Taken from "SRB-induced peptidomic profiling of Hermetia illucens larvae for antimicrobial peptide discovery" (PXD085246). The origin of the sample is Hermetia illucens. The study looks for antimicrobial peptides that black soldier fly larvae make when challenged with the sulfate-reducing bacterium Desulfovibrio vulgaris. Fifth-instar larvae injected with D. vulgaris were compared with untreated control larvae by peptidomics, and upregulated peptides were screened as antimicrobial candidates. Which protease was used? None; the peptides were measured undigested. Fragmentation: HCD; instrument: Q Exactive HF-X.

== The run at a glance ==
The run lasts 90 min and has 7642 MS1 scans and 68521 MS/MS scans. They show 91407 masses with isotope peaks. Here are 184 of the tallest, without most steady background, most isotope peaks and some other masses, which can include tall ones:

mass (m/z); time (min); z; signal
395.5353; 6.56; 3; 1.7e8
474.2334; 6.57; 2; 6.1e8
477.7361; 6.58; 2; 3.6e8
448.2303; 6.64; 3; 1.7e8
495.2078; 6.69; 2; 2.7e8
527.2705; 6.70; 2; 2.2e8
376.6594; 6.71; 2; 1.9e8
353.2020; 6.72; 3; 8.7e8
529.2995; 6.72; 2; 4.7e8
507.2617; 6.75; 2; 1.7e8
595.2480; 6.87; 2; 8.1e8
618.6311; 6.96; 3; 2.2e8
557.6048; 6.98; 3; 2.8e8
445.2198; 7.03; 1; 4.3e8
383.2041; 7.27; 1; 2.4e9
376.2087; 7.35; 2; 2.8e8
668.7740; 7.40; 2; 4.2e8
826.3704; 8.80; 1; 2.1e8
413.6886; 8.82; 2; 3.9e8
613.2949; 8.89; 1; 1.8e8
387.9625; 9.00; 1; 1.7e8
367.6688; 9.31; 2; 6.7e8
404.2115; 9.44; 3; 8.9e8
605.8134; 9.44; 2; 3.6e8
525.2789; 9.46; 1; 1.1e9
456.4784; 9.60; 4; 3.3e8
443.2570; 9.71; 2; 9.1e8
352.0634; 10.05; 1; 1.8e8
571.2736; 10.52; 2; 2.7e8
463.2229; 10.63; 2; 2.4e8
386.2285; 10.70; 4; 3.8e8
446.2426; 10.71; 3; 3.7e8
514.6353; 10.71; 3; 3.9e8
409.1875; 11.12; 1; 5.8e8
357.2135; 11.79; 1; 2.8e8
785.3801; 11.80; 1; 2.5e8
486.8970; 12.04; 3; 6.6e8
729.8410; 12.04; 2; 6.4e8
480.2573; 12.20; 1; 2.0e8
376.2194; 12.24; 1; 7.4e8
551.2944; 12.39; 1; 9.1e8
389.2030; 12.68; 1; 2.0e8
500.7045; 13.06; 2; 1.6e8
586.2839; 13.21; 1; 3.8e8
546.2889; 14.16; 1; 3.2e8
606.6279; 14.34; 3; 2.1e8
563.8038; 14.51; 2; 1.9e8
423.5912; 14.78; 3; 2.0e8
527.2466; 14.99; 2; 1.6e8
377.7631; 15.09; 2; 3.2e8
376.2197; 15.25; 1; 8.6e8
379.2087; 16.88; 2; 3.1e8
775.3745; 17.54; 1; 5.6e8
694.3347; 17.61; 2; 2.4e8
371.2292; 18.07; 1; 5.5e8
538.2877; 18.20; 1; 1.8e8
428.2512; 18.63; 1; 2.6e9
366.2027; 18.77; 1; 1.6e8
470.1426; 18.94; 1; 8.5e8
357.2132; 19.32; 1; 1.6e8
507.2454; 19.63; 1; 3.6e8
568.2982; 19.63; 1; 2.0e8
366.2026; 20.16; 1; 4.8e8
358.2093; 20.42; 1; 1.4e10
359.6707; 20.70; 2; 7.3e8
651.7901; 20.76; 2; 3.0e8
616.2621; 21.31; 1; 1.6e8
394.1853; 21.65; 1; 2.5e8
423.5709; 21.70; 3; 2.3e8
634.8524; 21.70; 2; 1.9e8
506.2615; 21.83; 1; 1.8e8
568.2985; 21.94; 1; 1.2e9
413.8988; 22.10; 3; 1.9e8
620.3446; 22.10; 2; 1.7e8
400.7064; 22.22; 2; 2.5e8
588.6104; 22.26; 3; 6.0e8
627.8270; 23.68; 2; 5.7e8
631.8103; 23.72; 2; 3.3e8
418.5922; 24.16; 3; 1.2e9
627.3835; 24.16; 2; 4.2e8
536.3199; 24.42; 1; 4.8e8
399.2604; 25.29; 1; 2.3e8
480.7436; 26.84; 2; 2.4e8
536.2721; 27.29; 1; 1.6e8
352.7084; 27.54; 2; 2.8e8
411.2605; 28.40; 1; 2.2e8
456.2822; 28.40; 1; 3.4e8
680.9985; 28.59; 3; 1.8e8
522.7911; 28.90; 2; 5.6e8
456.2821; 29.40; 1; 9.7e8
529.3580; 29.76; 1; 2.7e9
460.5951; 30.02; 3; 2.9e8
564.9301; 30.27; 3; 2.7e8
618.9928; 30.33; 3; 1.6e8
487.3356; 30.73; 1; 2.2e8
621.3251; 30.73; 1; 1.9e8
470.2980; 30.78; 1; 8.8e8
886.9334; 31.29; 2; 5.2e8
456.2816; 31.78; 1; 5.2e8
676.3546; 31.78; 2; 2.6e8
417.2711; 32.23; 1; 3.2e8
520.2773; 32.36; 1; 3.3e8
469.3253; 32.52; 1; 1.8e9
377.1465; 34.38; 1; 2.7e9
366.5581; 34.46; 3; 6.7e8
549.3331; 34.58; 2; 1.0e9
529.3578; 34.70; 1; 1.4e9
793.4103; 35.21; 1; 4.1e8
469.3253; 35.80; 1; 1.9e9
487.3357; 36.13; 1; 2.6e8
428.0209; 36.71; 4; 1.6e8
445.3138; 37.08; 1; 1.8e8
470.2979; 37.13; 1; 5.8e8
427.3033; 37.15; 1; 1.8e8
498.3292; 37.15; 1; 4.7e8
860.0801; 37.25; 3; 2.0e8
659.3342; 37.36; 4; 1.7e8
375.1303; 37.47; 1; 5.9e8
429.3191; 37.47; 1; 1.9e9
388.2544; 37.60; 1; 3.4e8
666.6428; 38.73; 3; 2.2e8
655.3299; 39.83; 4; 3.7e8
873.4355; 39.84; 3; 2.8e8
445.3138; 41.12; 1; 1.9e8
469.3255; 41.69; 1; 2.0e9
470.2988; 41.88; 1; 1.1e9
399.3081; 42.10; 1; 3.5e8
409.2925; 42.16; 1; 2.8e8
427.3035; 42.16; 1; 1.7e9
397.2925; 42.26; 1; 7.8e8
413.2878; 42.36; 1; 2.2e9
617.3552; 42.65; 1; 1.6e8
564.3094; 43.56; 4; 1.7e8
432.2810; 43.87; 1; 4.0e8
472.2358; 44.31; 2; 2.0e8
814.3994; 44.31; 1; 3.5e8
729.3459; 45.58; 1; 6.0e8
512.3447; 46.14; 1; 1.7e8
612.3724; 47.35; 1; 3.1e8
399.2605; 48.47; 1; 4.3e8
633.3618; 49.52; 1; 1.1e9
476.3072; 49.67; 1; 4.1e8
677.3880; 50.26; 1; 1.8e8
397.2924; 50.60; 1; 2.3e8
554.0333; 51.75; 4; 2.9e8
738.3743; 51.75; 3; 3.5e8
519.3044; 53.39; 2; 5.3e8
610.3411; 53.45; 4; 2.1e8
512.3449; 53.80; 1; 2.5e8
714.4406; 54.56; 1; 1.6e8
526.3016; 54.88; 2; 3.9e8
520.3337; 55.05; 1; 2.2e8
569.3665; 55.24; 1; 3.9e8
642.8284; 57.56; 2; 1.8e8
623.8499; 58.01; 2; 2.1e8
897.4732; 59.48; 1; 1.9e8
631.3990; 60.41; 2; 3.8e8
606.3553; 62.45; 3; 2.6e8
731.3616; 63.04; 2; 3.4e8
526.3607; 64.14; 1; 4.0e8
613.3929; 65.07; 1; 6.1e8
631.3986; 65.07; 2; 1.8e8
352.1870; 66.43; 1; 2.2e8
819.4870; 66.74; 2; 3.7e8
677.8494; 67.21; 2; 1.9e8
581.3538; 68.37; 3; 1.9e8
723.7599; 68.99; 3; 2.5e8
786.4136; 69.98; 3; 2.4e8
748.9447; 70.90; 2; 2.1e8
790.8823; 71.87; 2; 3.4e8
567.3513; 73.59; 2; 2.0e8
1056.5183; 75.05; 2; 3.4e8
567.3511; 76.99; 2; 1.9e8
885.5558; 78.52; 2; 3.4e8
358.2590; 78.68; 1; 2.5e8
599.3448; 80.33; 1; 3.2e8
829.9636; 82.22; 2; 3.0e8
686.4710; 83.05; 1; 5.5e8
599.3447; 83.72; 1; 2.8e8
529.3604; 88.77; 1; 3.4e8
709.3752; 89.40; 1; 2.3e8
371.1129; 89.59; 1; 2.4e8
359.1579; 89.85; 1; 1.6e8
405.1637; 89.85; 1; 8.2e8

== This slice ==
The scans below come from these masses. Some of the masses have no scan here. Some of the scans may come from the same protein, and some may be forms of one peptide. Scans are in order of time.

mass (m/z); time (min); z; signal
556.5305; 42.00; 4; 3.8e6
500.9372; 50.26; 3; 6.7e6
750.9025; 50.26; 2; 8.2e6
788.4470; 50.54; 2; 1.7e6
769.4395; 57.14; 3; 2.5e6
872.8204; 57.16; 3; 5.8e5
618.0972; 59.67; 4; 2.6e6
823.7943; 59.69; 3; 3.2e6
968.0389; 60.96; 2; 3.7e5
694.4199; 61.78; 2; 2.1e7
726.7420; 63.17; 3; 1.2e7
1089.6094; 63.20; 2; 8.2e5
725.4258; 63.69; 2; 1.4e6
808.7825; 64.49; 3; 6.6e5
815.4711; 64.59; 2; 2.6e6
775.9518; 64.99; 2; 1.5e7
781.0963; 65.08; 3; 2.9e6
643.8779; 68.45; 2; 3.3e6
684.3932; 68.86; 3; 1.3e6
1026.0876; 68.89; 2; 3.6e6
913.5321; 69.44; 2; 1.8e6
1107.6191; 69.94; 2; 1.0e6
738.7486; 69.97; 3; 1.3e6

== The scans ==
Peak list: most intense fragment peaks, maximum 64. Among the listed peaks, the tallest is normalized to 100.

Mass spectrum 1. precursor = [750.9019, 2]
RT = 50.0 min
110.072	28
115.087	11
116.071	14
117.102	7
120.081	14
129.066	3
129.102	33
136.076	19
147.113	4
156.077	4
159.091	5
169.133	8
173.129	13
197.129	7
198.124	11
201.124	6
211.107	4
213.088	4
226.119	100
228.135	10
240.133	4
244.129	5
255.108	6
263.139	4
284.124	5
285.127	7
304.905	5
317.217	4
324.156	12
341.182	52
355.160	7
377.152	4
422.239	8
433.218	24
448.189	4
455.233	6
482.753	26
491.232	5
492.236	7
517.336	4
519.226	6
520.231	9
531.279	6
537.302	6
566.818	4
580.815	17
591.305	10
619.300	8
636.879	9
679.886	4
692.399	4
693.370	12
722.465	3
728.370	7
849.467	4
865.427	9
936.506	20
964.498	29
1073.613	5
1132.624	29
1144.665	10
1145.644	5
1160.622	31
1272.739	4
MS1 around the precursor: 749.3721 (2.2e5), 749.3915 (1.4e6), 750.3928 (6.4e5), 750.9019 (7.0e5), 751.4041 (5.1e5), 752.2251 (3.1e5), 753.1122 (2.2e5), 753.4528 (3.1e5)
Ions assigned: immonium H 110.07, y_1 116.07, immonium Y 136.08, internal PV-CO 169.13, internal PV 197.13, y_2-H2O 226.12, y_2 244.13, b_2-NH3 255.11, y_3-NH3 324.16, y_3 341.18, y_4-H2O 422.24, b_7++ 433.22, b_8++ 482.75, b_9++ 531.28, y_5 537.30, y_10++ 566.82, b_10++ 580.82, b_12++ 693.37, b_6 728.37, b_7 865.43, a_8 936.51, b_8 964.50, y_10 1132.62, b_10 1160.62
Best match: DRPYPVHVPVPQP (confidence 99%)
Protein: Uncharacterized protein (HERILL_LOCUS8358, A0A7R8URQ8)

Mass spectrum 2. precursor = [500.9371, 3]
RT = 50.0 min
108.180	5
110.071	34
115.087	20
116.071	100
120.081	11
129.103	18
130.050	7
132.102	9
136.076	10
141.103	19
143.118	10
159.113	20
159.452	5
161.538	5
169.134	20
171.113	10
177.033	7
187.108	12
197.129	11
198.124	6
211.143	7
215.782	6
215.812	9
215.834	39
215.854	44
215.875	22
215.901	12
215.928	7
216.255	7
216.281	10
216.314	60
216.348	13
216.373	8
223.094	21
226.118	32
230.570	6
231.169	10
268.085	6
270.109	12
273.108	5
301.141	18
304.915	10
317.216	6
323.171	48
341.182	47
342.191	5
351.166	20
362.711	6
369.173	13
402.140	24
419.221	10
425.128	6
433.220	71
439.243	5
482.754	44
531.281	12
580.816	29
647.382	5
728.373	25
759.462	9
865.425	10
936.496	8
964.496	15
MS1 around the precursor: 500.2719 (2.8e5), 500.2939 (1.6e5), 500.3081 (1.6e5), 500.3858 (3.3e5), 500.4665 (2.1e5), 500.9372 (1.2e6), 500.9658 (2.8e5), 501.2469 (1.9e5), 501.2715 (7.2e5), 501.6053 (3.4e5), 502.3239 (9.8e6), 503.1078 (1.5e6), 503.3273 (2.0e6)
The same neutral mass as scan 1, at another charge and at about the same time. Shared peaks include that scan's b_7, b_7++, b_8, b_8++, b_9++, b_10++, y_1 and y_3.
Ions assigned: immonium H 110.07, y_1 116.07, immonium Y 136.08, y_2-H2O 226.12, y_3-H2O 323.17, y_3 341.18, b_7++ 433.22, b_8++ 482.75, b_9++ 531.28, b_10++ 580.82, b_6 728.37, b_7 865.43, b_8 964.50
Best match: DRPYPVHVPVPQP (confidence 99%)
Protein: Uncharacterized protein (HERILL_LOCUS8358, A0A7R8URQ8)

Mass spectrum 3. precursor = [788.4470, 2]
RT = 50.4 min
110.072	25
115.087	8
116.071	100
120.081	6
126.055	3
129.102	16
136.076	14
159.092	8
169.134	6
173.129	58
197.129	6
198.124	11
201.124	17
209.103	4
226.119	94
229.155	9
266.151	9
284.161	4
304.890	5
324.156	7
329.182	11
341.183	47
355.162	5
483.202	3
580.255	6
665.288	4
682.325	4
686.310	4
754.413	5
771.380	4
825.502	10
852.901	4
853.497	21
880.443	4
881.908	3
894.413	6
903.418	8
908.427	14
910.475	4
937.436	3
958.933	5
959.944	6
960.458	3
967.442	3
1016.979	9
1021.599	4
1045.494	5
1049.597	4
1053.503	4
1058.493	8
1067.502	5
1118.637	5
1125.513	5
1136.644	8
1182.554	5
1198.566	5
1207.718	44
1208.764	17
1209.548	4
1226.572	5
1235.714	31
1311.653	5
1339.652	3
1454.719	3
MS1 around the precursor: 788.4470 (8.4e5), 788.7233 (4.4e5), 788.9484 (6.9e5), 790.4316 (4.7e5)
Ions assigned: y_1 116.07, y_2-H2O 226.12, internal PVS-H2O 266.15, internal PVS 284.16, y_3-NH3 324.16, y_3 341.18, b_6 754.41, b_7 853.50, b_10-H2O 1118.64, b_10 1136.64, a_11 1207.72, b_11 1235.71
Best match: IREVQQVPVSVPQP (confidence 90%)
Protein: Uncharacterized protein (HERILL_LOCUS8358, A0A7R8URQ8)

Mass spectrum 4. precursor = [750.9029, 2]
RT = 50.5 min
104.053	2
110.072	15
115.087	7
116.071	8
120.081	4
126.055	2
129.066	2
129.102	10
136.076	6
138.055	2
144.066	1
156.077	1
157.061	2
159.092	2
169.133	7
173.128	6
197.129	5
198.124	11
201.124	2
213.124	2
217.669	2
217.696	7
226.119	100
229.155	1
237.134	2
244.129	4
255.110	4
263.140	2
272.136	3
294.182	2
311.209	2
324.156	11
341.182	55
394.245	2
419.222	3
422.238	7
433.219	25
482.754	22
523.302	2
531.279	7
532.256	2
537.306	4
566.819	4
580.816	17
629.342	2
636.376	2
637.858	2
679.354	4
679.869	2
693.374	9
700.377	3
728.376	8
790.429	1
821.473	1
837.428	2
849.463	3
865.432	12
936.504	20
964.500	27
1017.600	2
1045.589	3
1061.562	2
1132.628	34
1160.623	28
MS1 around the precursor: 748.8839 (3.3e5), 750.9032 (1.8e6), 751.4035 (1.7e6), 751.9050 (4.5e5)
Same neutral mass as scan 2, at another charge and at about the same time. Recurring here: that scan's b_7, b_7++, b_8, b_8++, b_9++, b_10++, y_1 and y_3.
Ions assigned: immonium H 110.07, y_1 116.07, immonium Y 136.08, internal PV-CO 169.13, internal PV 197.13, y_2-H2O 226.12, internal VH 237.13, y_2 244.13, b_2-NH3 255.11, b_2 272.14, internal PVP 294.18, y_3-NH3 324.16, y_3 341.18, y_4-H2O 422.24, b_7++ 433.22, b_8++ 482.75, b_9++ 531.28, b_4 532.26, y_5 537.31, y_10++ 566.82, b_10++ 580.82, b_11++ 629.34, y_6 636.38, b_12++ 693.37, a_6 700.38, b_6 728.38, b_7 865.43, a_8 936.50, b_8 964.50, b_9 1061.56, y_10 1132.63, b_10 1160.62
Best match: DRPYPVHVPVPQP (confidence 99%)
Protein: Uncharacterized protein (HERILL_LOCUS8358, A0A7R8URQ8)

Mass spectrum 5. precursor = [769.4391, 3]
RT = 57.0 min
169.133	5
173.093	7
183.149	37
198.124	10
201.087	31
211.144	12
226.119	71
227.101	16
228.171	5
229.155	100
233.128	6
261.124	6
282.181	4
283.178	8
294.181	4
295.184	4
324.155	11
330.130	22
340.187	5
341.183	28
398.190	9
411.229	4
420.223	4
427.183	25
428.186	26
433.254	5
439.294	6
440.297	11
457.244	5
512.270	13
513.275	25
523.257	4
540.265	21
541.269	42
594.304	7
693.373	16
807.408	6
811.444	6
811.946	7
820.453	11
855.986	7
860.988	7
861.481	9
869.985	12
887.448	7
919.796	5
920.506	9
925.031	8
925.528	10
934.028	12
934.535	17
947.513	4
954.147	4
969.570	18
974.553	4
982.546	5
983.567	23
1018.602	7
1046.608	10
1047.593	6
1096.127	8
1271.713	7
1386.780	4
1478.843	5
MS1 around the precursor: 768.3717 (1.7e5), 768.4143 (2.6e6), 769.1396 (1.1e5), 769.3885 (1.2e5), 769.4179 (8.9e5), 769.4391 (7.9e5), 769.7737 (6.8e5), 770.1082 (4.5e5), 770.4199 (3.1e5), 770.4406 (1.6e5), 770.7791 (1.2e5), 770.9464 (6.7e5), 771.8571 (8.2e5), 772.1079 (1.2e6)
Ions assigned: b_2-NH3 211.14, y_2-H2O 226.12, y_2-NH3 227.10, b_2 228.17, internal PVP 294.18, y_3-NH3 324.16, y_3 341.18, b_7++ 411.23, internal PVHV 433.25, internal VPYP 457.24, internal PYPVH 594.30, internal PYPVHV 693.37, y_15++ 811.95, y_16++ 861.48, b_17-H2O++ 925.03, b_17-NH3++ 925.53, b_17++ 934.03, b_17++ M+1 934.54, b_18-H2O++ 974.55, y_18-H2O++ 982.55, b_18++ 983.57, b_20++ 1096.13, y_12-H2O 1271.71, y_13 1386.78
Best match: KVPYPVHVPVDRPVPVSVPQP (confidence 90%)
Protein: Uncharacterized protein (HERILL_LOCUS8358, A0A7R8URQ8)

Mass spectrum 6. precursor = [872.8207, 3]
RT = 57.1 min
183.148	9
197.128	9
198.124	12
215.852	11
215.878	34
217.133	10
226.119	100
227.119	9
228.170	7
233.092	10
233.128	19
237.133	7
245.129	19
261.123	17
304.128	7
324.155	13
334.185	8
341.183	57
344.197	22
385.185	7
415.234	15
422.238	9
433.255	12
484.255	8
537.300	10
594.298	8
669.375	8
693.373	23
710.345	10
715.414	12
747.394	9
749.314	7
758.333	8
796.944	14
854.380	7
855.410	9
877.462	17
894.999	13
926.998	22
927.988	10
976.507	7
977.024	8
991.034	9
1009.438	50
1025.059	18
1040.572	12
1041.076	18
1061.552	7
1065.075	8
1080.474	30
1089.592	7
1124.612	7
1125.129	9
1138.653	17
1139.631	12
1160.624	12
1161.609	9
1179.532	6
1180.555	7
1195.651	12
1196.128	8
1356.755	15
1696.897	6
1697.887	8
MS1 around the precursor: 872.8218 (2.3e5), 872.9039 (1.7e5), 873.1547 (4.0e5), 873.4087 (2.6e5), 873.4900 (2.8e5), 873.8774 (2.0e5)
Compared with scan 4, the neutral mass is about 1115.65 Da heavier. The peaks in common include scan 4's y_3 and y_5. Shifted by that mass, divided by the ion's charge: scan 4's b_7++ to 991.03 (b_17++ here), b_8++ to 1040.57 (b_18++ here), b_10++ to 1138.65 (b_20++ here).
Ions assigned: y_2-H2O 226.12, b_2 228.17, y_3-NH3 324.16, y_3 341.18, y_4-H2O 422.24, y_5 537.30, y_12++ 693.37, b_17++ 991.03, b_18++ 1040.57, b_18++ M+1 1041.08, y_19++ 1065.08, b_20++ 1138.65, y_15 1696.90, y_15 M+1 1697.89
Best match: KVPYPVHVPVDRPYPVHVPVPQP (confidence 90%)
Protein: Uncharacterized protein (HERILL_LOCUS8358, A0A7R8URQ8)

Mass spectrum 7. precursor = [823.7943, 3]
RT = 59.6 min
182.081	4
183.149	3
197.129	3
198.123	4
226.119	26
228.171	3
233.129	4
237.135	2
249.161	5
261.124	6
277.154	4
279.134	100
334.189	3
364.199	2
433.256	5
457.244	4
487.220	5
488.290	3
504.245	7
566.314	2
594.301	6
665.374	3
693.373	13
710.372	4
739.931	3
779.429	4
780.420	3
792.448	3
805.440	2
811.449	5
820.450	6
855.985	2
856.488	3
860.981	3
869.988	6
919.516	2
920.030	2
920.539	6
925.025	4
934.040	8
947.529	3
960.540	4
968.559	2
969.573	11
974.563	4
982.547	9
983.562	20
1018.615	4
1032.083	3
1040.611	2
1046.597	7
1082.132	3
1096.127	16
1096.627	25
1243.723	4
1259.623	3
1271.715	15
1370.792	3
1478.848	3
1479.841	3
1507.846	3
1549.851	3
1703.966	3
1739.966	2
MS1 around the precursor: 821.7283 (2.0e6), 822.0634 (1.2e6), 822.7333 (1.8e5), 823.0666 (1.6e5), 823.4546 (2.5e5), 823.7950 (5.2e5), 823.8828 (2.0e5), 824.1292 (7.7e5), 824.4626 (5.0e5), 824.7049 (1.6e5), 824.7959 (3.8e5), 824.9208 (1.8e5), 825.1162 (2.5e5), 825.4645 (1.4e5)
Relative to scan 5, this peptide measures about 163.07 Da heavier. The peaks in common include that scan's b_2, b_17++, b_18++ and b_20++. Moved by the same mass: that scan's y_3 to 504.25 (y_4 here), y_13 to 1549.85 (y_14 here).
Ions assigned: y_1 182.08, internal VP 197.13, internal PQ-CO 198.12, internal PQ 226.12, b_2 228.17, internal VH 237.14, y_2-H2O 261.12, y_2 279.13, b_6-NH3++ 334.19, internal PVHV 433.26, internal VPYP 457.24, y_4-NH3 487.22, b_4 488.29, y_4 504.25, internal PYPVH 594.30, internal PYPVHV 693.37, b_14++ 792.45, b_8 920.54, b_17-H2O++ 925.03, b_17++ 934.04, b_18-H2O++ 974.56, y_18-H2O++ 982.55, b_18++ 983.56, b_19++ 1032.08, b_20++ 1096.13, b_20++ M+1 1096.63, y_14 1549.85
Best match: KVPYPVHVPVDRPVPVSVPQPY (confidence 90%)
Protein: Uncharacterized protein (HERILL_LOCUS8358, A0A7R8URQ8)

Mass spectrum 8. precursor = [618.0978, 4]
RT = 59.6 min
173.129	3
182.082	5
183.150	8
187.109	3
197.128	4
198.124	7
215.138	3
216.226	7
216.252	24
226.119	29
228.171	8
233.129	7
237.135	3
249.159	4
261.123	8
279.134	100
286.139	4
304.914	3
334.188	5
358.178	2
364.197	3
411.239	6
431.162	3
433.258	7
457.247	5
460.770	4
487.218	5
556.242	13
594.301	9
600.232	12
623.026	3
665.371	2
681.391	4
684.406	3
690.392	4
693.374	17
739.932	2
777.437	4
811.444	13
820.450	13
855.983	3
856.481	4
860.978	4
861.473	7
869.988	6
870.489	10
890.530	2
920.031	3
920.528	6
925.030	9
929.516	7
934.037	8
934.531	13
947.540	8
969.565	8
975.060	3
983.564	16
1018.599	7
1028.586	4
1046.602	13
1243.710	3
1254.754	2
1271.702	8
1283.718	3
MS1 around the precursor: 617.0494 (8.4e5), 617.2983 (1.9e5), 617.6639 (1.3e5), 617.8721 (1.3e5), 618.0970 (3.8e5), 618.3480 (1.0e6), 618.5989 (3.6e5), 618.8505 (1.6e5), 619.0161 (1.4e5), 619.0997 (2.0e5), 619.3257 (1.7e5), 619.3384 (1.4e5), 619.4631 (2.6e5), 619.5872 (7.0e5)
The same neutral mass as scan 7, at another charge and at about the same time. Recurring here: that scan's b_2, b_8, b_17++, b_18++, y_1 and y_2.
Ions assigned: y_1 182.08, b_2 228.17, y_2-H2O 261.12, y_2 279.13, internal PVH 334.19, internal PYP 358.18, b_7++ 411.24, internal PVHV 433.26, internal VPYP 457.25, b_8++ 460.77, y_4-NH3 487.22, internal PYPVH 594.30, b_17+++ 623.03, b_6 684.41, internal PYPVHV 693.37, b_16++ 890.53, b_8 920.53, b_17-H2O++ 925.03, b_17++ 934.04, b_17++ M+1 934.53, b_18-NH3++ 975.06, b_18++ 983.56
Best match: KVPYPVHVPVDRPVPVSVPQPY (confidence 90%)
Protein: Uncharacterized protein (HERILL_LOCUS8358, A0A7R8URQ8)

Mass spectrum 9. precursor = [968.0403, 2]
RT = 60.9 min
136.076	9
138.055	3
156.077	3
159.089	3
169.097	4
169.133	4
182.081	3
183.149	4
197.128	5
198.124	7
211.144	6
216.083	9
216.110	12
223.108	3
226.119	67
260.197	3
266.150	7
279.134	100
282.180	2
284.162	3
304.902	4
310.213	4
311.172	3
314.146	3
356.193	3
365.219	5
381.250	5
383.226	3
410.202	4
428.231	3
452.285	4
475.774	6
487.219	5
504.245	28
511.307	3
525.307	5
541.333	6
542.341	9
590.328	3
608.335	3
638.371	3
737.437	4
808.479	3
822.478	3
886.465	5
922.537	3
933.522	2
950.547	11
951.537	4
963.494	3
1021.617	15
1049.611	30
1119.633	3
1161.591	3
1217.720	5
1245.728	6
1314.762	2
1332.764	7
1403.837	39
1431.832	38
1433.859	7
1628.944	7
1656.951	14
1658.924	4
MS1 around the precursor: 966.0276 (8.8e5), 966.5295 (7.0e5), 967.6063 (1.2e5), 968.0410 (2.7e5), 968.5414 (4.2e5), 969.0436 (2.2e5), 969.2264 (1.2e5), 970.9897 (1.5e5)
Ions assigned: immonium Y 136.08, a_2 169.13, y_1 182.08, internal PI-CO 183.15, b_2 197.13, internal PQ-CO 198.12, internal PI 211.14, internal PQ 226.12, internal PVS-H2O 266.15, y_2 279.13, internal PVS 284.16, b_3 310.21, internal VQQ 356.19, internal VPVS 383.23, b_8++ 475.77, y_4-NH3 487.22, y_4 504.25, b_9++ 525.31, b_7 822.48, y_8 886.47, b_8-NH3 933.52, b_8 950.55, a_9 1021.62, b_9 1049.61, b_11 1245.73, b_12-H2O 1314.76, b_12 1332.76, a_13 1403.84, b_13 1431.83, a_15 1628.94, b_15 1656.95
Best match: VPIREVQQVPVSVPQPY (confidence 99%)
Protein: Uncharacterized protein (HERILL_LOCUS8358, A0A7R8URQ8)

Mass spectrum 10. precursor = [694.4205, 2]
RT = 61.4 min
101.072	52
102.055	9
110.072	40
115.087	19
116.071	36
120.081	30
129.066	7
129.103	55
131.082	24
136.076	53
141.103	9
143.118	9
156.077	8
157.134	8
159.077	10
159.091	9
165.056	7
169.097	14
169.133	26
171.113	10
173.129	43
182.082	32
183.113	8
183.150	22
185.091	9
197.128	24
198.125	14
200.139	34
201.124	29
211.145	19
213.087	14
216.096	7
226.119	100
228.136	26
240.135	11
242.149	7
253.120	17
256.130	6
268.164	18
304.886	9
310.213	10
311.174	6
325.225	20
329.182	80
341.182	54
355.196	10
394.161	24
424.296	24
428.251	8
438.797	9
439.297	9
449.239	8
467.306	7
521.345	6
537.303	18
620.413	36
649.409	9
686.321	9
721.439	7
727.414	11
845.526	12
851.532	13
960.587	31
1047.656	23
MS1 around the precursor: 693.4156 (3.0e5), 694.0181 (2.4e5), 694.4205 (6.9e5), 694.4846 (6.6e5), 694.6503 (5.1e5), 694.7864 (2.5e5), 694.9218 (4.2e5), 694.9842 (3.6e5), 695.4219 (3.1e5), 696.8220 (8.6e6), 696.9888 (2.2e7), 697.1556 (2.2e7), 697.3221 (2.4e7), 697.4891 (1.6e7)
Ions assigned: immonium Q 101.07, y_1 116.07, a_2 173.13, b_2-H2O 183.11, b_2 201.12, y_2-H2O 226.12, b_3-H2O 311.17, internal PVK 325.23, b_3 329.18, y_3 341.18, b_4 428.25, internal PVKVP 521.35, y_5 537.30, internal PVKVPV 620.41, b_8 851.53, y_9 960.59, b_10 1047.66
Best match: TVQVPVKVPVPQP (confidence 99%)
Protein: Uncharacterized protein (HERILL_LOCUS8358, A0A7R8URQ8)

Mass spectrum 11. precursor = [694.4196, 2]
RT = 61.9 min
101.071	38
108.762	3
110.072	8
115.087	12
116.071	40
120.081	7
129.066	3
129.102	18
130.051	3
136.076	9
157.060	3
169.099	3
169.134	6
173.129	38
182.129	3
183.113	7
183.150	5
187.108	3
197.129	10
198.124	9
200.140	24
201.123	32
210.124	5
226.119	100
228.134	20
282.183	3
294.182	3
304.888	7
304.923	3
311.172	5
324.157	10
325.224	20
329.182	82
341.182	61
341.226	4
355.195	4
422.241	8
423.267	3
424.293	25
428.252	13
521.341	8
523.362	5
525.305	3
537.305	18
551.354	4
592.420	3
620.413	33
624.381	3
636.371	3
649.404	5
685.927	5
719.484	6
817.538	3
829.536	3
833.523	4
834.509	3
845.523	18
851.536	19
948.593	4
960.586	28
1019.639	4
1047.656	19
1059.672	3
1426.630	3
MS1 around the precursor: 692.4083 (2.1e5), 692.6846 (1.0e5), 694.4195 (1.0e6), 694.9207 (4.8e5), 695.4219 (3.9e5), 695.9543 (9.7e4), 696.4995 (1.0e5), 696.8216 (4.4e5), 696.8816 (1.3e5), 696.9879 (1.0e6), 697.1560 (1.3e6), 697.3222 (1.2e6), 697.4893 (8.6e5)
Same precursor as scan 10. Shared peaks include that scan's b_3, b_4, b_8, b_10, y_1, y_3, y_5 and y_9.
Ions assigned: immonium Q 101.07, y_1 116.07, internal VP-CO 169.13, a_2 173.13, b_2-H2O 183.11, internal VP 197.13, internal VQ-CO 200.14, b_2 201.12, y_2-H2O 226.12, internal VQ 228.13, internal PVP 294.18, b_3-H2O 311.17, y_3-NH3 324.16, internal PVK 325.22, b_3 329.18, y_3 341.18, y_4-H2O 422.24, internal VPVK 424.29, b_4 428.25, b_5 525.31, y_5 537.31, internal PVKVPV 620.41, b_6 624.38, y_6 636.37, b_8-H2O 833.52, b_8-NH3 834.51, b_8 851.54, b_9 948.59, y_9 960.59, b_10 1047.66
Best match: TVQVPVKVPVPQP (confidence 99%)
Protein: Uncharacterized protein (HERILL_LOCUS8358, A0A7R8URQ8)

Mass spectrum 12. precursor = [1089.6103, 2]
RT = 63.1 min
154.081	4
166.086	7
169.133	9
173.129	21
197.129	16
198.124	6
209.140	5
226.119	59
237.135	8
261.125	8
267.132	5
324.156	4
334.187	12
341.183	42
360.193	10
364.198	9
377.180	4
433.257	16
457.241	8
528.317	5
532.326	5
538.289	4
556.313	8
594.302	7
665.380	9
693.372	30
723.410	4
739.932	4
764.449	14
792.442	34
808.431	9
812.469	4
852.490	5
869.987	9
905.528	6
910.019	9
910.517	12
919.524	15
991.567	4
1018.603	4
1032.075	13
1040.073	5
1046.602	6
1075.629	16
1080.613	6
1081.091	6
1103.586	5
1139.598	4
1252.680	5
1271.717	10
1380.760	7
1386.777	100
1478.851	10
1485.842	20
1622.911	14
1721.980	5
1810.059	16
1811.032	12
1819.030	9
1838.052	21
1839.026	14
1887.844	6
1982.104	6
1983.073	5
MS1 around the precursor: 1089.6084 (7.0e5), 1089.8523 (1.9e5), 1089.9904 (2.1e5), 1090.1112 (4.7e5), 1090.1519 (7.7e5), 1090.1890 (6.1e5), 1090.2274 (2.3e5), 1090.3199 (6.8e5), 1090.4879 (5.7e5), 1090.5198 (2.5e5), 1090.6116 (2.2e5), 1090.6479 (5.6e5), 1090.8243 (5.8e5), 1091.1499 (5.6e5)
Against scan 5, the neutral mass is about 128.09 Da lighter. Recurring here: scan 5's y_3 and y_13. Moved by the same mass, divided by the ion's charge: that scan's b_17++ to 869.99 (b_16++ here), b_20++ to 1032.08 (b_19++ here).
Ions assigned: a_2 169.13, b_2 197.13, internal VH-CO 209.14, y_2-H2O 226.12, internal VH 237.14, internal PY 261.13, y_3-NH3 324.16, internal PVH 334.19, y_3 341.18, b_3 360.19, internal PVHV 433.26, b_4 457.24, a_5 528.32, b_5 556.31, internal PYPVH 594.30, a_6 665.38, b_6 693.37, y_7 723.41, a_7 764.45, b_7 792.44, y_16-H2O++ 852.49, b_16++ 869.99, y_17++ 910.02, b_17-H2O++ 910.52, y_9 919.52, b_19++ 1032.08, y_19++ 1040.07, y_10 1075.63, parent-H2O++ 1080.61, parent-NH3++ 1081.09, b_10 1103.59, y_12-H2O 1271.72, y_13 1386.78, y_14 1485.84, y_15 1622.91, y_16 1721.98, y_17 1819.03, b_17 1838.05, y_18 1982.10
Best match: VPYPVHVPVDRPVPVSVPQP (confidence 99%)
Protein: Uncharacterized protein (HERILL_LOCUS8358, A0A7R8URQ8)

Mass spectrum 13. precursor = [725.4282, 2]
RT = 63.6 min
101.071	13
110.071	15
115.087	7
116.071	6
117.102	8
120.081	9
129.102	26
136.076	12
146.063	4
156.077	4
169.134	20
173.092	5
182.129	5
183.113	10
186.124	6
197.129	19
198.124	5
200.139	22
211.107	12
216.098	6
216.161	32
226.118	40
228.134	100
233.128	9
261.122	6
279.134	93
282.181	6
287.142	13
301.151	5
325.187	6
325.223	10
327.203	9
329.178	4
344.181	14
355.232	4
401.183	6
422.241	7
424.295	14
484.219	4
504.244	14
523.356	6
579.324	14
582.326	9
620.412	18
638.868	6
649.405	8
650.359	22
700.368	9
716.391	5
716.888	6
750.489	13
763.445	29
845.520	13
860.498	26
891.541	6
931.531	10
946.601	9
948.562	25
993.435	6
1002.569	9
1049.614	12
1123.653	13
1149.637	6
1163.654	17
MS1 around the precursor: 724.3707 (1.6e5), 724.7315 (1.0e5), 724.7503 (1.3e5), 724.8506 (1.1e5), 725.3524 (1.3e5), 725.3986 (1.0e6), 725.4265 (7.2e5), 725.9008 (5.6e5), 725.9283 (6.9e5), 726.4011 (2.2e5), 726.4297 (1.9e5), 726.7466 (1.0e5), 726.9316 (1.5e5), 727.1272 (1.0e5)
Ions assigned: immonium Q 101.07, immonium Y 136.08, a_2 200.14, b_2-NH3 211.11, b_2 228.13, y_2-H2O 261.12, y_2 279.13, internal QVP 325.19, internal PVK 325.22, b_3 327.20, internal PVPQ 422.24, internal VPVK 424.30, y_4 504.24, internal PVKVPV 620.41, y_6 700.37, b_7 750.49, b_9 946.60, y_10 1123.65
Best match: VQVPVKVPVPQPY (confidence 90%)
Protein: Uncharacterized protein (HERILL_LOCUS8358, A0A7R8URQ8)

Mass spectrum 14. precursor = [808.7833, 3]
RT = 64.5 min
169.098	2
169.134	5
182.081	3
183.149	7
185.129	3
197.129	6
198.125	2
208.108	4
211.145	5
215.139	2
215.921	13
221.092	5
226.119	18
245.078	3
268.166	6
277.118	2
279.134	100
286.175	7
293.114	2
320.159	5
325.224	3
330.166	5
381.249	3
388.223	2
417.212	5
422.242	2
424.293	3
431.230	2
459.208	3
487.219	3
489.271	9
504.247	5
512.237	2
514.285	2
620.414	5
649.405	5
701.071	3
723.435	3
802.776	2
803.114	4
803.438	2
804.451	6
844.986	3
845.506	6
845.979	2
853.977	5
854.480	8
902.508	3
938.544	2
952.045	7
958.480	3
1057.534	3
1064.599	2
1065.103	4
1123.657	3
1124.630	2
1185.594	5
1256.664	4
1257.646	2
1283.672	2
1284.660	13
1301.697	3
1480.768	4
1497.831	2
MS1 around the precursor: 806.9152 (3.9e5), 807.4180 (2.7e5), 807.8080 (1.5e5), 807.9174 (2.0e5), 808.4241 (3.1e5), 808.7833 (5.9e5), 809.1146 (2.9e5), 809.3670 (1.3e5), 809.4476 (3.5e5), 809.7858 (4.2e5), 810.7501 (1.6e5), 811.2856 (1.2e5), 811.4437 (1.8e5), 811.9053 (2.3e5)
Compared with scan 13, this peptide measures about 974.49 Da heavier. Recurring here: that scan's y_2, y_4 and y_10. Moved by the same mass: scan 13's b_3 to 1301.70 (b_11 here).
Ions assigned: internal VP-CO 169.13, y_1 182.08, internal VP 197.13, a_2 198.13, b_2-H2O 208.11, b_2 226.12, y_2 279.13, internal YE 293.11, internal PVK 325.22, internal EVT 330.17, internal PVPQ 422.24, internal VPVK 424.29, y_4-NH3 487.22, y_4 504.25, internal PVKVPV 620.41, parent-H2O+++ 802.78, parent-NH3+++ 803.11, b_14-H2O++ 804.45, y_15-H2O++ 844.99, b_15-H2O++ 853.98, b_15-NH3++ 854.48, b_16-H2O++ 902.51, b_17-H2O++ 952.05, b_8-NH3 958.48, b_9-NH3 1057.53, b_19-H2O++ 1064.60, b_19-NH3++ 1065.10, y_10 1123.66, b_10-NH3 1185.59, b_11-H2O 1283.67, b_11-NH3 1284.66, b_11 1301.70, b_13-NH3 1480.77, b_13 1497.83
Best match: QPYEVTRTVQVPVKVPVPQPY (confidence 90%)
Protein: Uncharacterized protein (HERILL_LOCUS8358, A0A7R8URQ8)

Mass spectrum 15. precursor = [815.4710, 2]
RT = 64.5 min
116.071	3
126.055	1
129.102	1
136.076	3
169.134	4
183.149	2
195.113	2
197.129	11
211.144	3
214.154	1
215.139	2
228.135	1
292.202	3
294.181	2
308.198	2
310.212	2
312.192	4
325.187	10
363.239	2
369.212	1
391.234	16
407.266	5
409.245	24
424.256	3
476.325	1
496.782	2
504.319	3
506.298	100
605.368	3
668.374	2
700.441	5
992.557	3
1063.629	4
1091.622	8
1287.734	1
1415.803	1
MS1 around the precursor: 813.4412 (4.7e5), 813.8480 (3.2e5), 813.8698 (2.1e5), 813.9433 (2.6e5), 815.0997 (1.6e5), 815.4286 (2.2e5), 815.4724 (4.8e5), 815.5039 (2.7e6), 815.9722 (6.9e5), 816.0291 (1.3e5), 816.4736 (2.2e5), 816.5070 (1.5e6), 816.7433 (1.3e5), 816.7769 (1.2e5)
Ions assigned: y_1 116.07, y_2-H2O 197.13, y_2 215.14, y_3-H2O 325.19, y_4-H2O 424.26, b_9++ 496.78, b_6 668.37, b_9 992.56, a_10 1063.63, b_10 1091.62, b_12 1287.73, b_13 1415.80
Best match: TVDRPVPVQVPVQVP (confidence 90%)
Protein: Uncharacterized protein (HERILL_LOCUS8358, A0A7R8URQ8)

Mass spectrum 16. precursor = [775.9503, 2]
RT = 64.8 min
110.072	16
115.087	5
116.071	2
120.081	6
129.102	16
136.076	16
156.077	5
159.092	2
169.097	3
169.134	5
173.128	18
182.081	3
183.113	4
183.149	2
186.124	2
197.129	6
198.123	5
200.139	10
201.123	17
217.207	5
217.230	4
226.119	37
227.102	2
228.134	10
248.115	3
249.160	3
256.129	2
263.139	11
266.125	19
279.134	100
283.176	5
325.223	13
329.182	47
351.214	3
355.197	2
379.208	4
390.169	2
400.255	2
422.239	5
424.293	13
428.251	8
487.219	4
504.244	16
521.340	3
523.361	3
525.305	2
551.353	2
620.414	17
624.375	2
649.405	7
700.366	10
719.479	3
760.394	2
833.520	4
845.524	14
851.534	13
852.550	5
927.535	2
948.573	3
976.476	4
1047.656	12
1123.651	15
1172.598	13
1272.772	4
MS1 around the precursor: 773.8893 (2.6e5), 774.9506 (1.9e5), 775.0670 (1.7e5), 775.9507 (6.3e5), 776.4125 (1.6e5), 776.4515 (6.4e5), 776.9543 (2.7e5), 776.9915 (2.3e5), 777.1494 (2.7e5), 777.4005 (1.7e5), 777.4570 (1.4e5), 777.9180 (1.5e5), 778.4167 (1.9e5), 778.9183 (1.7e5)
Compared with scan 13, the neutral mass is about 101.04 Da heavier. Shared peaks include scan 13's y_2, y_4, y_6 and y_10. Moved by the same mass: scan 13's b_2 to 329.18 (b_3 here), b_3 to 428.25 (b_4 here), b_7 to 851.53 (b_8 here), b_9 to 1047.66 (b_10 here).
Ions assigned: immonium Y 136.08, internal VP-CO 169.13, a_2 173.13, y_1 182.08, b_2-H2O 183.11, internal VP 197.13, internal PQ-CO 198.12, internal VQ-CO 200.14, b_2 201.12, internal PQ 226.12, internal VQ 228.13, y_2 279.13, internal PVK 325.22, b_3 329.18, y_3-NH3 390.17, a_4 400.26, internal PVPQ 422.24, internal VPVK 424.29, b_4 428.25, y_4-NH3 487.22, y_4 504.24, b_5 525.31, internal PVKVPV 620.41, b_6 624.38, y_6 700.37, b_8-H2O 833.52, b_8 851.53, y_8 927.54, b_10 1047.66, y_10 1123.65, b_12 1272.77
Best match: TVQVPVKVPVPQPY (confidence 99%)
Protein: Uncharacterized protein (HERILL_LOCUS8358, A0A7R8URQ8)

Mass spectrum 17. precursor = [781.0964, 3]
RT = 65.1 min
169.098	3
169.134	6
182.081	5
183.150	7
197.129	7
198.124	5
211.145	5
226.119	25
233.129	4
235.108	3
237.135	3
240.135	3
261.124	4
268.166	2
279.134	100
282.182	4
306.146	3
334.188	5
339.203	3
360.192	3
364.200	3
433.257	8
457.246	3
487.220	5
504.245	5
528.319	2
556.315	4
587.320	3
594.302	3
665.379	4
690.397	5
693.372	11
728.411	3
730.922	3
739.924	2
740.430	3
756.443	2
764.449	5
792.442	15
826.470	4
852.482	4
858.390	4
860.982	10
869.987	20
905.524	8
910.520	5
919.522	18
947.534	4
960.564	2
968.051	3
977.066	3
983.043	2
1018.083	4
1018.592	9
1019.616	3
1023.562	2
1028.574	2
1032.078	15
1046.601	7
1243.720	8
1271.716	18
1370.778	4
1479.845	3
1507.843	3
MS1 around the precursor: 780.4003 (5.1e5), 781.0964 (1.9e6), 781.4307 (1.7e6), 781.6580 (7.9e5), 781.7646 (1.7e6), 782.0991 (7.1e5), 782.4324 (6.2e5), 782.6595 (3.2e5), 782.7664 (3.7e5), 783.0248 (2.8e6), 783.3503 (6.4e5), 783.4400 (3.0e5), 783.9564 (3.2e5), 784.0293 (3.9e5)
Against scan 7, this peptide measures about 128.09 Da lighter. The peaks in common include scan 7's y_1, y_2 and y_4. Moved by the same mass, divided by the ion's charge: scan 7's b_4 to 360.19 (b_3 here), b_8 to 792.44 (b_7 here), b_14++ to 728.41 (b_13++ here), b_17++ to 869.99 (b_16++ here), b_18++ to 919.52 (b_17++ here).
Ions assigned: a_2 169.13, y_1 182.08, b_2 197.13, internal PQ-CO 198.12, internal PQ 226.12, internal VH 237.14, y_2-H2O 261.12, y_2 279.13, internal PVH 334.19, b_3 360.19, internal PVHV 433.26, b_4 457.25, y_4-NH3 487.22, y_4 504.25, a_5 528.32, b_5 556.32, internal PYPVH 594.30, a_6 665.38, b_6 693.37, b_13++ 728.41, a_7 764.45, b_7 792.44, b_15++ 826.47, b_16-H2O++ 860.98, b_16++ 869.99, b_17-H2O++ 910.52, b_17++ 919.52, b_18++ 968.05, y_18-NH3++ 983.04, b_19-NH3++ 1023.56, b_19++ 1032.08
Best match: VPYPVHVPVDRPVPVSVPQPY (confidence 99%)
Protein: Uncharacterized protein (HERILL_LOCUS8358, A0A7R8URQ8)

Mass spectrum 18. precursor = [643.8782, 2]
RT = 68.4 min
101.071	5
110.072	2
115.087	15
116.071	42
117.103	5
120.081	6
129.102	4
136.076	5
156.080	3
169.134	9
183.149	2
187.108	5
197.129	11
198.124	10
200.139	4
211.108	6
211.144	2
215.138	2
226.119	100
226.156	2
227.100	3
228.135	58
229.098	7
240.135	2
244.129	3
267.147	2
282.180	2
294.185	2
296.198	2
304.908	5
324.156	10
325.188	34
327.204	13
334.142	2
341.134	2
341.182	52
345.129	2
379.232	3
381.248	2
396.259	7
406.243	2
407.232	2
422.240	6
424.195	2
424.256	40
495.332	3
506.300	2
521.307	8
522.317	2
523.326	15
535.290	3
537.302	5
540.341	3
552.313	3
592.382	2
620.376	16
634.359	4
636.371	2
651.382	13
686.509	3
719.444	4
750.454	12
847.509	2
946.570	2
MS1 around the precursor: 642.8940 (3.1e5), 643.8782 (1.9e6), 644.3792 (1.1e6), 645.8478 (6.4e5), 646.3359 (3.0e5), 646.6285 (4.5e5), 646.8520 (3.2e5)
Ions assigned: immonium Q 101.07, y_1 116.07, internal VP-CO 169.13, internal VP 197.13, a_2 200.14, b_2-NH3 211.11, y_2-H2O 226.12, y_2-NH3 227.10, b_2 228.14, y_2 244.13, internal VPV 296.20, y_3-NH3 324.16, internal QVP 325.19, b_3 327.20, y_3 341.18, a_4 396.26, b_4-H2O 406.24, b_4-NH3 407.23, y_4-H2O 422.24, b_4 424.26, a_5 495.33, b_5-NH3 506.30, internal PVQVP 521.31, b_5 523.33, y_5 537.30, internal PVQVPV 620.38, b_6-NH3 634.36, y_6 636.37, b_6 651.38, b_7 750.45, b_8 847.51, b_9 946.57
Best match: VQVPVQVPVPQP (confidence 99%)
Protein: Uncharacterized protein (HERILL_LOCUS8358, A0A7R8URQ8)

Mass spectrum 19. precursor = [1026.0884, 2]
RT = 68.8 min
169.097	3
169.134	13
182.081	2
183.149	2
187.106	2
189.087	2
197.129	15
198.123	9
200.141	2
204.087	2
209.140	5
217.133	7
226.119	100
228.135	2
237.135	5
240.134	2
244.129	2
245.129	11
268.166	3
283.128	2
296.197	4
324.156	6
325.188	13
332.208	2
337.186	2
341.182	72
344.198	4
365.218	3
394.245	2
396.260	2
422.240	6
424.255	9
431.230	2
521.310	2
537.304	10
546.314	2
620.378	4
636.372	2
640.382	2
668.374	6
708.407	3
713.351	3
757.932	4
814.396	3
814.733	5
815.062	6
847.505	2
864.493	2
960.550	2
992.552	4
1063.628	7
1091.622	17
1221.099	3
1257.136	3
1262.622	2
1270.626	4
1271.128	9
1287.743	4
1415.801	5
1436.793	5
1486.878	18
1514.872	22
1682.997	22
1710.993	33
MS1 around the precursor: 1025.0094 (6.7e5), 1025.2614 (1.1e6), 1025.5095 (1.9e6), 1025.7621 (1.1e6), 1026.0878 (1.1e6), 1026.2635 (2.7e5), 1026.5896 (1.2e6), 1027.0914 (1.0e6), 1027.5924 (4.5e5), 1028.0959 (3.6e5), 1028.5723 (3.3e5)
Against scan 15, this peptide measures about 421.23 Da heavier. Recurring here: that scan's b_6, b_9, b_10, b_12 and b_13. Shifted by that mass: scan 15's y_1 to 537.30 (y_5 here), y_2 to 636.37 (y_6 here).
Ions assigned: y_2-H2O 226.12, y_2 244.13, internal VPV 296.20, y_3-NH3 324.16, internal PVQ 325.19, y_3 341.18, y_4-H2O 422.24, internal VPVQ 424.26, internal PVPVQ 521.31, y_5 537.30, b_10++ 546.31, internal PVPVQV 620.38, y_6 636.37, a_6 640.38, b_6 668.37, b_13++ 708.41, b_14++ 757.93, b_8 864.49, y_9 960.55, b_9 992.55, a_10 1063.63, b_10 1091.62, b_12 1287.74, b_13 1415.80, a_14 1486.88, b_14 1514.87, a_16 1683.00, b_16 1710.99
Best match: TVDRPVPVQVPVQVPVPQP (confidence 99%)
Protein: Uncharacterized protein (HERILL_LOCUS8358, A0A7R8URQ8)

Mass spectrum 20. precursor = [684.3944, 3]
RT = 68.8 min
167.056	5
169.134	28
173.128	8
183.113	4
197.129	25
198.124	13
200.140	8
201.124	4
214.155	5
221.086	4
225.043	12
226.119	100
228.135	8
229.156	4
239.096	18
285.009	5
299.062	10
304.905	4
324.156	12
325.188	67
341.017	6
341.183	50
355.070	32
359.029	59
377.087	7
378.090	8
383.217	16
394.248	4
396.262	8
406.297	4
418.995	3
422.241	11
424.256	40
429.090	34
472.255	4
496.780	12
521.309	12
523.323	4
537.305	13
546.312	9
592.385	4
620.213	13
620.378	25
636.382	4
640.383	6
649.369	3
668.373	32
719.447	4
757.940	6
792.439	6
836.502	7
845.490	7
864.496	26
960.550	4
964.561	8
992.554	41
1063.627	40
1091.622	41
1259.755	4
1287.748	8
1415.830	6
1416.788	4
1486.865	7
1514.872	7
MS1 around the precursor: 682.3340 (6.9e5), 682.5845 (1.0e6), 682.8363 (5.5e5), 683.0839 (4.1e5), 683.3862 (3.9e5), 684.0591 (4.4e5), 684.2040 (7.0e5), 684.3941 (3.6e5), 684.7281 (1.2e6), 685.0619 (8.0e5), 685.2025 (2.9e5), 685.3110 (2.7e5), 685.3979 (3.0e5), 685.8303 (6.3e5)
Same neutral mass as scan 19, at another charge and at about the same time. The peaks in common include scan 19's b_10, b_10++, b_12, b_14, b_14++, y_3, y_5 and y_9.
Ions assigned: a_2 173.13, b_2-H2O 183.11, b_2 201.12, y_2-H2O 226.12, y_3-NH3 324.16, internal PVQ 325.19, y_3 341.18, b_7++ 383.22, y_4-H2O 422.24, internal VPVQ 424.26, b_4 472.26, b_9++ 496.78, internal PVPVQ 521.31, y_5 537.31, b_10++ 546.31, internal PVPVQV 620.38, a_6 640.38, b_6 668.37, b_14++ 757.94, a_8 836.50, b_8 864.50, y_9 960.55, a_9 964.56, b_9 992.55, a_10 1063.63, b_10 1091.62, a_12 1259.76, b_12 1287.75, b_14 1514.87
Best match: TVDRPVPVQVPVQVPVPQP (confidence 99%)
Protein: Uncharacterized protein (HERILL_LOCUS8358, A0A7R8URQ8)

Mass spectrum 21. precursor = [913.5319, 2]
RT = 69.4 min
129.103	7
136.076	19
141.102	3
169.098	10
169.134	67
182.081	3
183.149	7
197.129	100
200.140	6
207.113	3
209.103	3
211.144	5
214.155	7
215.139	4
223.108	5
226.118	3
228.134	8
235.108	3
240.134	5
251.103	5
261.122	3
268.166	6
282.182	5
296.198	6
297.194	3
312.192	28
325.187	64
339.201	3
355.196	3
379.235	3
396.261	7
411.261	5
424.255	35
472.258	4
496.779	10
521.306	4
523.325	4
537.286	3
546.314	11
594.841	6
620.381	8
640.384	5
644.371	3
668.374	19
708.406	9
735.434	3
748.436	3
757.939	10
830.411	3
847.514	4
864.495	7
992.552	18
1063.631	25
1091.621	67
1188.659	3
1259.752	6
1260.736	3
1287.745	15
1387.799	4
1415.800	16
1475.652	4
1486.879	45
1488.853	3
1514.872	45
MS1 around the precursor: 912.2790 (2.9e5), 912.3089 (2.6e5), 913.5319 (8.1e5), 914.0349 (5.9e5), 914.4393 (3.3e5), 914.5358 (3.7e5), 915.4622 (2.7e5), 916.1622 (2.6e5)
Relative to scan 15, the neutral mass is about 196.12 Da heavier. Recurring here: that scan's b_6, b_9, b_9++, b_10, b_12, b_13 and y_2. Shifted by that mass: that scan's y_1 to 312.19 (y_3 here).
Ions assigned: y_2-H2O 197.13, y_2 215.14, internal VPV 296.20, y_3 312.19, internal PVQ 325.19, y_4 411.26, internal VPVQ 424.26, b_9++ 496.78, internal PVPVQ 521.31, b_10++ 546.31, b_11++ 594.84, internal PVPVQV 620.38, b_12++ 644.37, b_6 668.37, b_13++ 708.41, y_7 735.43, b_14++ 757.94, b_8 864.50, b_9 992.55, a_10 1063.63, b_10 1091.62, a_12 1259.75, b_12 1287.75, a_13 1387.80, b_13 1415.80, a_14 1486.88, b_14 1514.87
Best match: TVDRPVPVQVPVQVPVP (confidence 99%)
Protein: Uncharacterized protein (HERILL_LOCUS8358, A0A7R8URQ8)

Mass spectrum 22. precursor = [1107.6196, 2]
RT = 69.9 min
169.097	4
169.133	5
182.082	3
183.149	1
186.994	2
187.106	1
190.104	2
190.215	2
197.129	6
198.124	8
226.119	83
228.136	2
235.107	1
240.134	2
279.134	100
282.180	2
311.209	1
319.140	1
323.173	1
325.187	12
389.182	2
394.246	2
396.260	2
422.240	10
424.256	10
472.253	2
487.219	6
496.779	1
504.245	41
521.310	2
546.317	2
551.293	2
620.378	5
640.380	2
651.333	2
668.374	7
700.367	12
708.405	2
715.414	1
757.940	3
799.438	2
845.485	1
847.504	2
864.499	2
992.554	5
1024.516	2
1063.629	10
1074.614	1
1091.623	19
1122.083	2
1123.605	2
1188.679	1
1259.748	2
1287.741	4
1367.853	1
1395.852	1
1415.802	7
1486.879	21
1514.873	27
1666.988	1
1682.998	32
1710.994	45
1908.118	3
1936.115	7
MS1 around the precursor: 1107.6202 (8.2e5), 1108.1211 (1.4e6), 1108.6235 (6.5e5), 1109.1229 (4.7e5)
Against scan 19, this peptide measures about 163.06 Da heavier. Shared peaks include that scan's b_10, b_10++, b_12, b_13, b_13++, b_14, b_14++ and b_16. Shifted by that mass: scan 19's y_3 to 504.25 (y_4 here), y_5 to 700.37 (y_6 here), y_6 to 799.44 (y_7 here).
Ions assigned: internal PV-CO 169.13, y_1 182.08, internal PV 197.13, internal PQ-CO 198.12, internal PQ 226.12, internal VQ 228.14, y_2 279.13, internal PQP 323.17, internal PVQ 325.19, y_3-H2O 389.18, internal PVPQ 422.24, internal VPVQ 424.26, b_4 472.25, y_4-NH3 487.22, y_4 504.25, internal PVPVQ 521.31, b_10++ 546.32, b_5-H2O 551.29, internal PVPVQV 620.38, a_6 640.38, b_6 668.37, y_6 700.37, b_13++ 708.41, b_14++ 757.94, y_7 799.44, b_8 864.50, b_9 992.55, a_10 1063.63, b_10 1091.62, b_11 1188.68, a_12 1259.75, b_12 1287.74, b_13 1415.80, a_14 1486.88, b_14 1514.87, a_16 1683.00, b_16 1710.99, a_18 1908.12, b_18 1936.12
Best match: TVDRPVPVQVPVQVPVPQPY (confidence 99%)
Protein: Uncharacterized protein (HERILL_LOCUS8358, A0A7R8URQ8)

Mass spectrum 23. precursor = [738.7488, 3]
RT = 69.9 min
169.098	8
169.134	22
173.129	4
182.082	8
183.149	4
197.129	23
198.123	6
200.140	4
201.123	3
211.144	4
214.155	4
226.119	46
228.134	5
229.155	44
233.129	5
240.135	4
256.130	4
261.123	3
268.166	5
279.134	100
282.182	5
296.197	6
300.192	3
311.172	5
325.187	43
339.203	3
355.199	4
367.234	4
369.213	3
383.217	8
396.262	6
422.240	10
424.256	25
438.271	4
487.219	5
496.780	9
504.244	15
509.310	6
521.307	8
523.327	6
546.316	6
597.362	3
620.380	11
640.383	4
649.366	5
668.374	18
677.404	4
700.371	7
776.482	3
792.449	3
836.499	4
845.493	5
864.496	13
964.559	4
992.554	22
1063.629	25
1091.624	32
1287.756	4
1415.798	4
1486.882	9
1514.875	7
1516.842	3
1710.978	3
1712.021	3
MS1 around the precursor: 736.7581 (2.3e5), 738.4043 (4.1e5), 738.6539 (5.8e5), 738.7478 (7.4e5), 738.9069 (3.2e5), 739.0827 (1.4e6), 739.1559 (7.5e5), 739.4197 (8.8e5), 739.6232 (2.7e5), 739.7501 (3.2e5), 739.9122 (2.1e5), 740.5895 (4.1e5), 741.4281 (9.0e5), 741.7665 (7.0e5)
The same neutral mass as scan 22, at another charge and at about the same time. Recurring here: that scan's b_12, b_13, b_14, b_16, y_1, y_2, y_4 and y_6.
Ions assigned: a_2 173.13, y_1 182.08, b_2 201.12, y_2-H2O 261.12, y_2 279.13, internal VPV 296.20, internal PVQ 325.19, b_7++ 383.22, internal PVPQ 422.24, internal VPVQ 424.26, y_4-NH3 487.22, b_9++ 496.78, y_4 504.24, internal PVPVQ 521.31, b_10++ 546.32, internal PVPVQV 620.38, a_6 640.38, b_6 668.37, y_6 700.37, a_8 836.50, b_8 864.50, a_9 964.56, b_9 992.55, a_10 1063.63, b_10 1091.62, b_12 1287.76, b_13 1415.80, a_14 1486.88, b_14 1514.88, b_16 1710.98
Best match: TVDRPVPVQVPVQVPVPQPY (confidence 99%)
Protein: Uncharacterized protein (HERILL_LOCUS8358, A0A7R8URQ8)

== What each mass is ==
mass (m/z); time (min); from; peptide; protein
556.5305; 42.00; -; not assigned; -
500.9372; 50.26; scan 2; DRPYPVHVPVPQP; Uncharacterized protein (A0A7R8URQ8)
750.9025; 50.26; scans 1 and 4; DRPYPVHVPVPQP; Uncharacterized protein (A0A7R8URQ8)
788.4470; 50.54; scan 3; IREVQQVPVSVPQP; Uncharacterized protein (A0A7R8URQ8)
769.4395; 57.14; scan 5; KVPYPVHVPVDRPVPVSVPQP; Uncharacterized protein (A0A7R8URQ8)
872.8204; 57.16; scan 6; KVPYPVHVPVDRPYPVHVPVPQP; Uncharacterized protein (A0A7R8URQ8)
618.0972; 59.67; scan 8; KVPYPVHVPVDRPVPVSVPQPY; Uncharacterized protein (A0A7R8URQ8)
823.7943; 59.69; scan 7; KVPYPVHVPVDRPVPVSVPQPY; Uncharacterized protein (A0A7R8URQ8)
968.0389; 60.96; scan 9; VPIREVQQVPVSVPQPY; Uncharacterized protein (A0A7R8URQ8)
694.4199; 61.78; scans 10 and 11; TVQVPVKVPVPQP; Uncharacterized protein (A0A7R8URQ8)
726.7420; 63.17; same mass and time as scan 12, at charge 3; VPYPVHVPVDRPVPVSVPQP; Uncharacterized protein (A0A7R8URQ8)
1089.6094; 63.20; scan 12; VPYPVHVPVDRPVPVSVPQP; Uncharacterized protein (A0A7R8URQ8)
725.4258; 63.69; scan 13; VQVPVKVPVPQPY; Uncharacterized protein (A0A7R8URQ8)
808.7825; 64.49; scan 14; QPYEVTRTVQVPVKVPVPQPY; Uncharacterized protein (A0A7R8URQ8)
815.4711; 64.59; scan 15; TVDRPVPVQVPVQVP; Uncharacterized protein (A0A7R8URQ8)
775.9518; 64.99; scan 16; TVQVPVKVPVPQPY; Uncharacterized protein (A0A7R8URQ8)
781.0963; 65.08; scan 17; VPYPVHVPVDRPVPVSVPQPY; Uncharacterized protein (A0A7R8URQ8)
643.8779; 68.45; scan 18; VQVPVQVPVPQP; Uncharacterized protein (A0A7R8URQ8)
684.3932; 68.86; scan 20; TVDRPVPVQVPVQVPVPQP; Uncharacterized protein (A0A7R8URQ8)
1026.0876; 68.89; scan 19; TVDRPVPVQVPVQVPVPQP; Uncharacterized protein (A0A7R8URQ8)
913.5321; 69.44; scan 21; TVDRPVPVQVPVQVPVP; Uncharacterized protein (A0A7R8URQ8)
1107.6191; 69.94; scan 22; TVDRPVPVQVPVQVPVPQPY; Uncharacterized protein (A0A7R8URQ8)
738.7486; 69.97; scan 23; TVDRPVPVQVPVQVPVPQPY; Uncharacterized protein (A0A7R8URQ8)

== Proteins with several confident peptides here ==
- Scans 1, 2, 3, 4, 5, 6, 7, 8, 9, 10, 11, 12, 13, 14, 15, 16, 17, 18, 19, 20, 21, 22 and 23: 17 peptides of Uncharacterized protein (HERILL_LOCUS8358, A0A7R8URQ8). These scans cover residues 246-262, 267-328 and 333-354 of its 613 residues.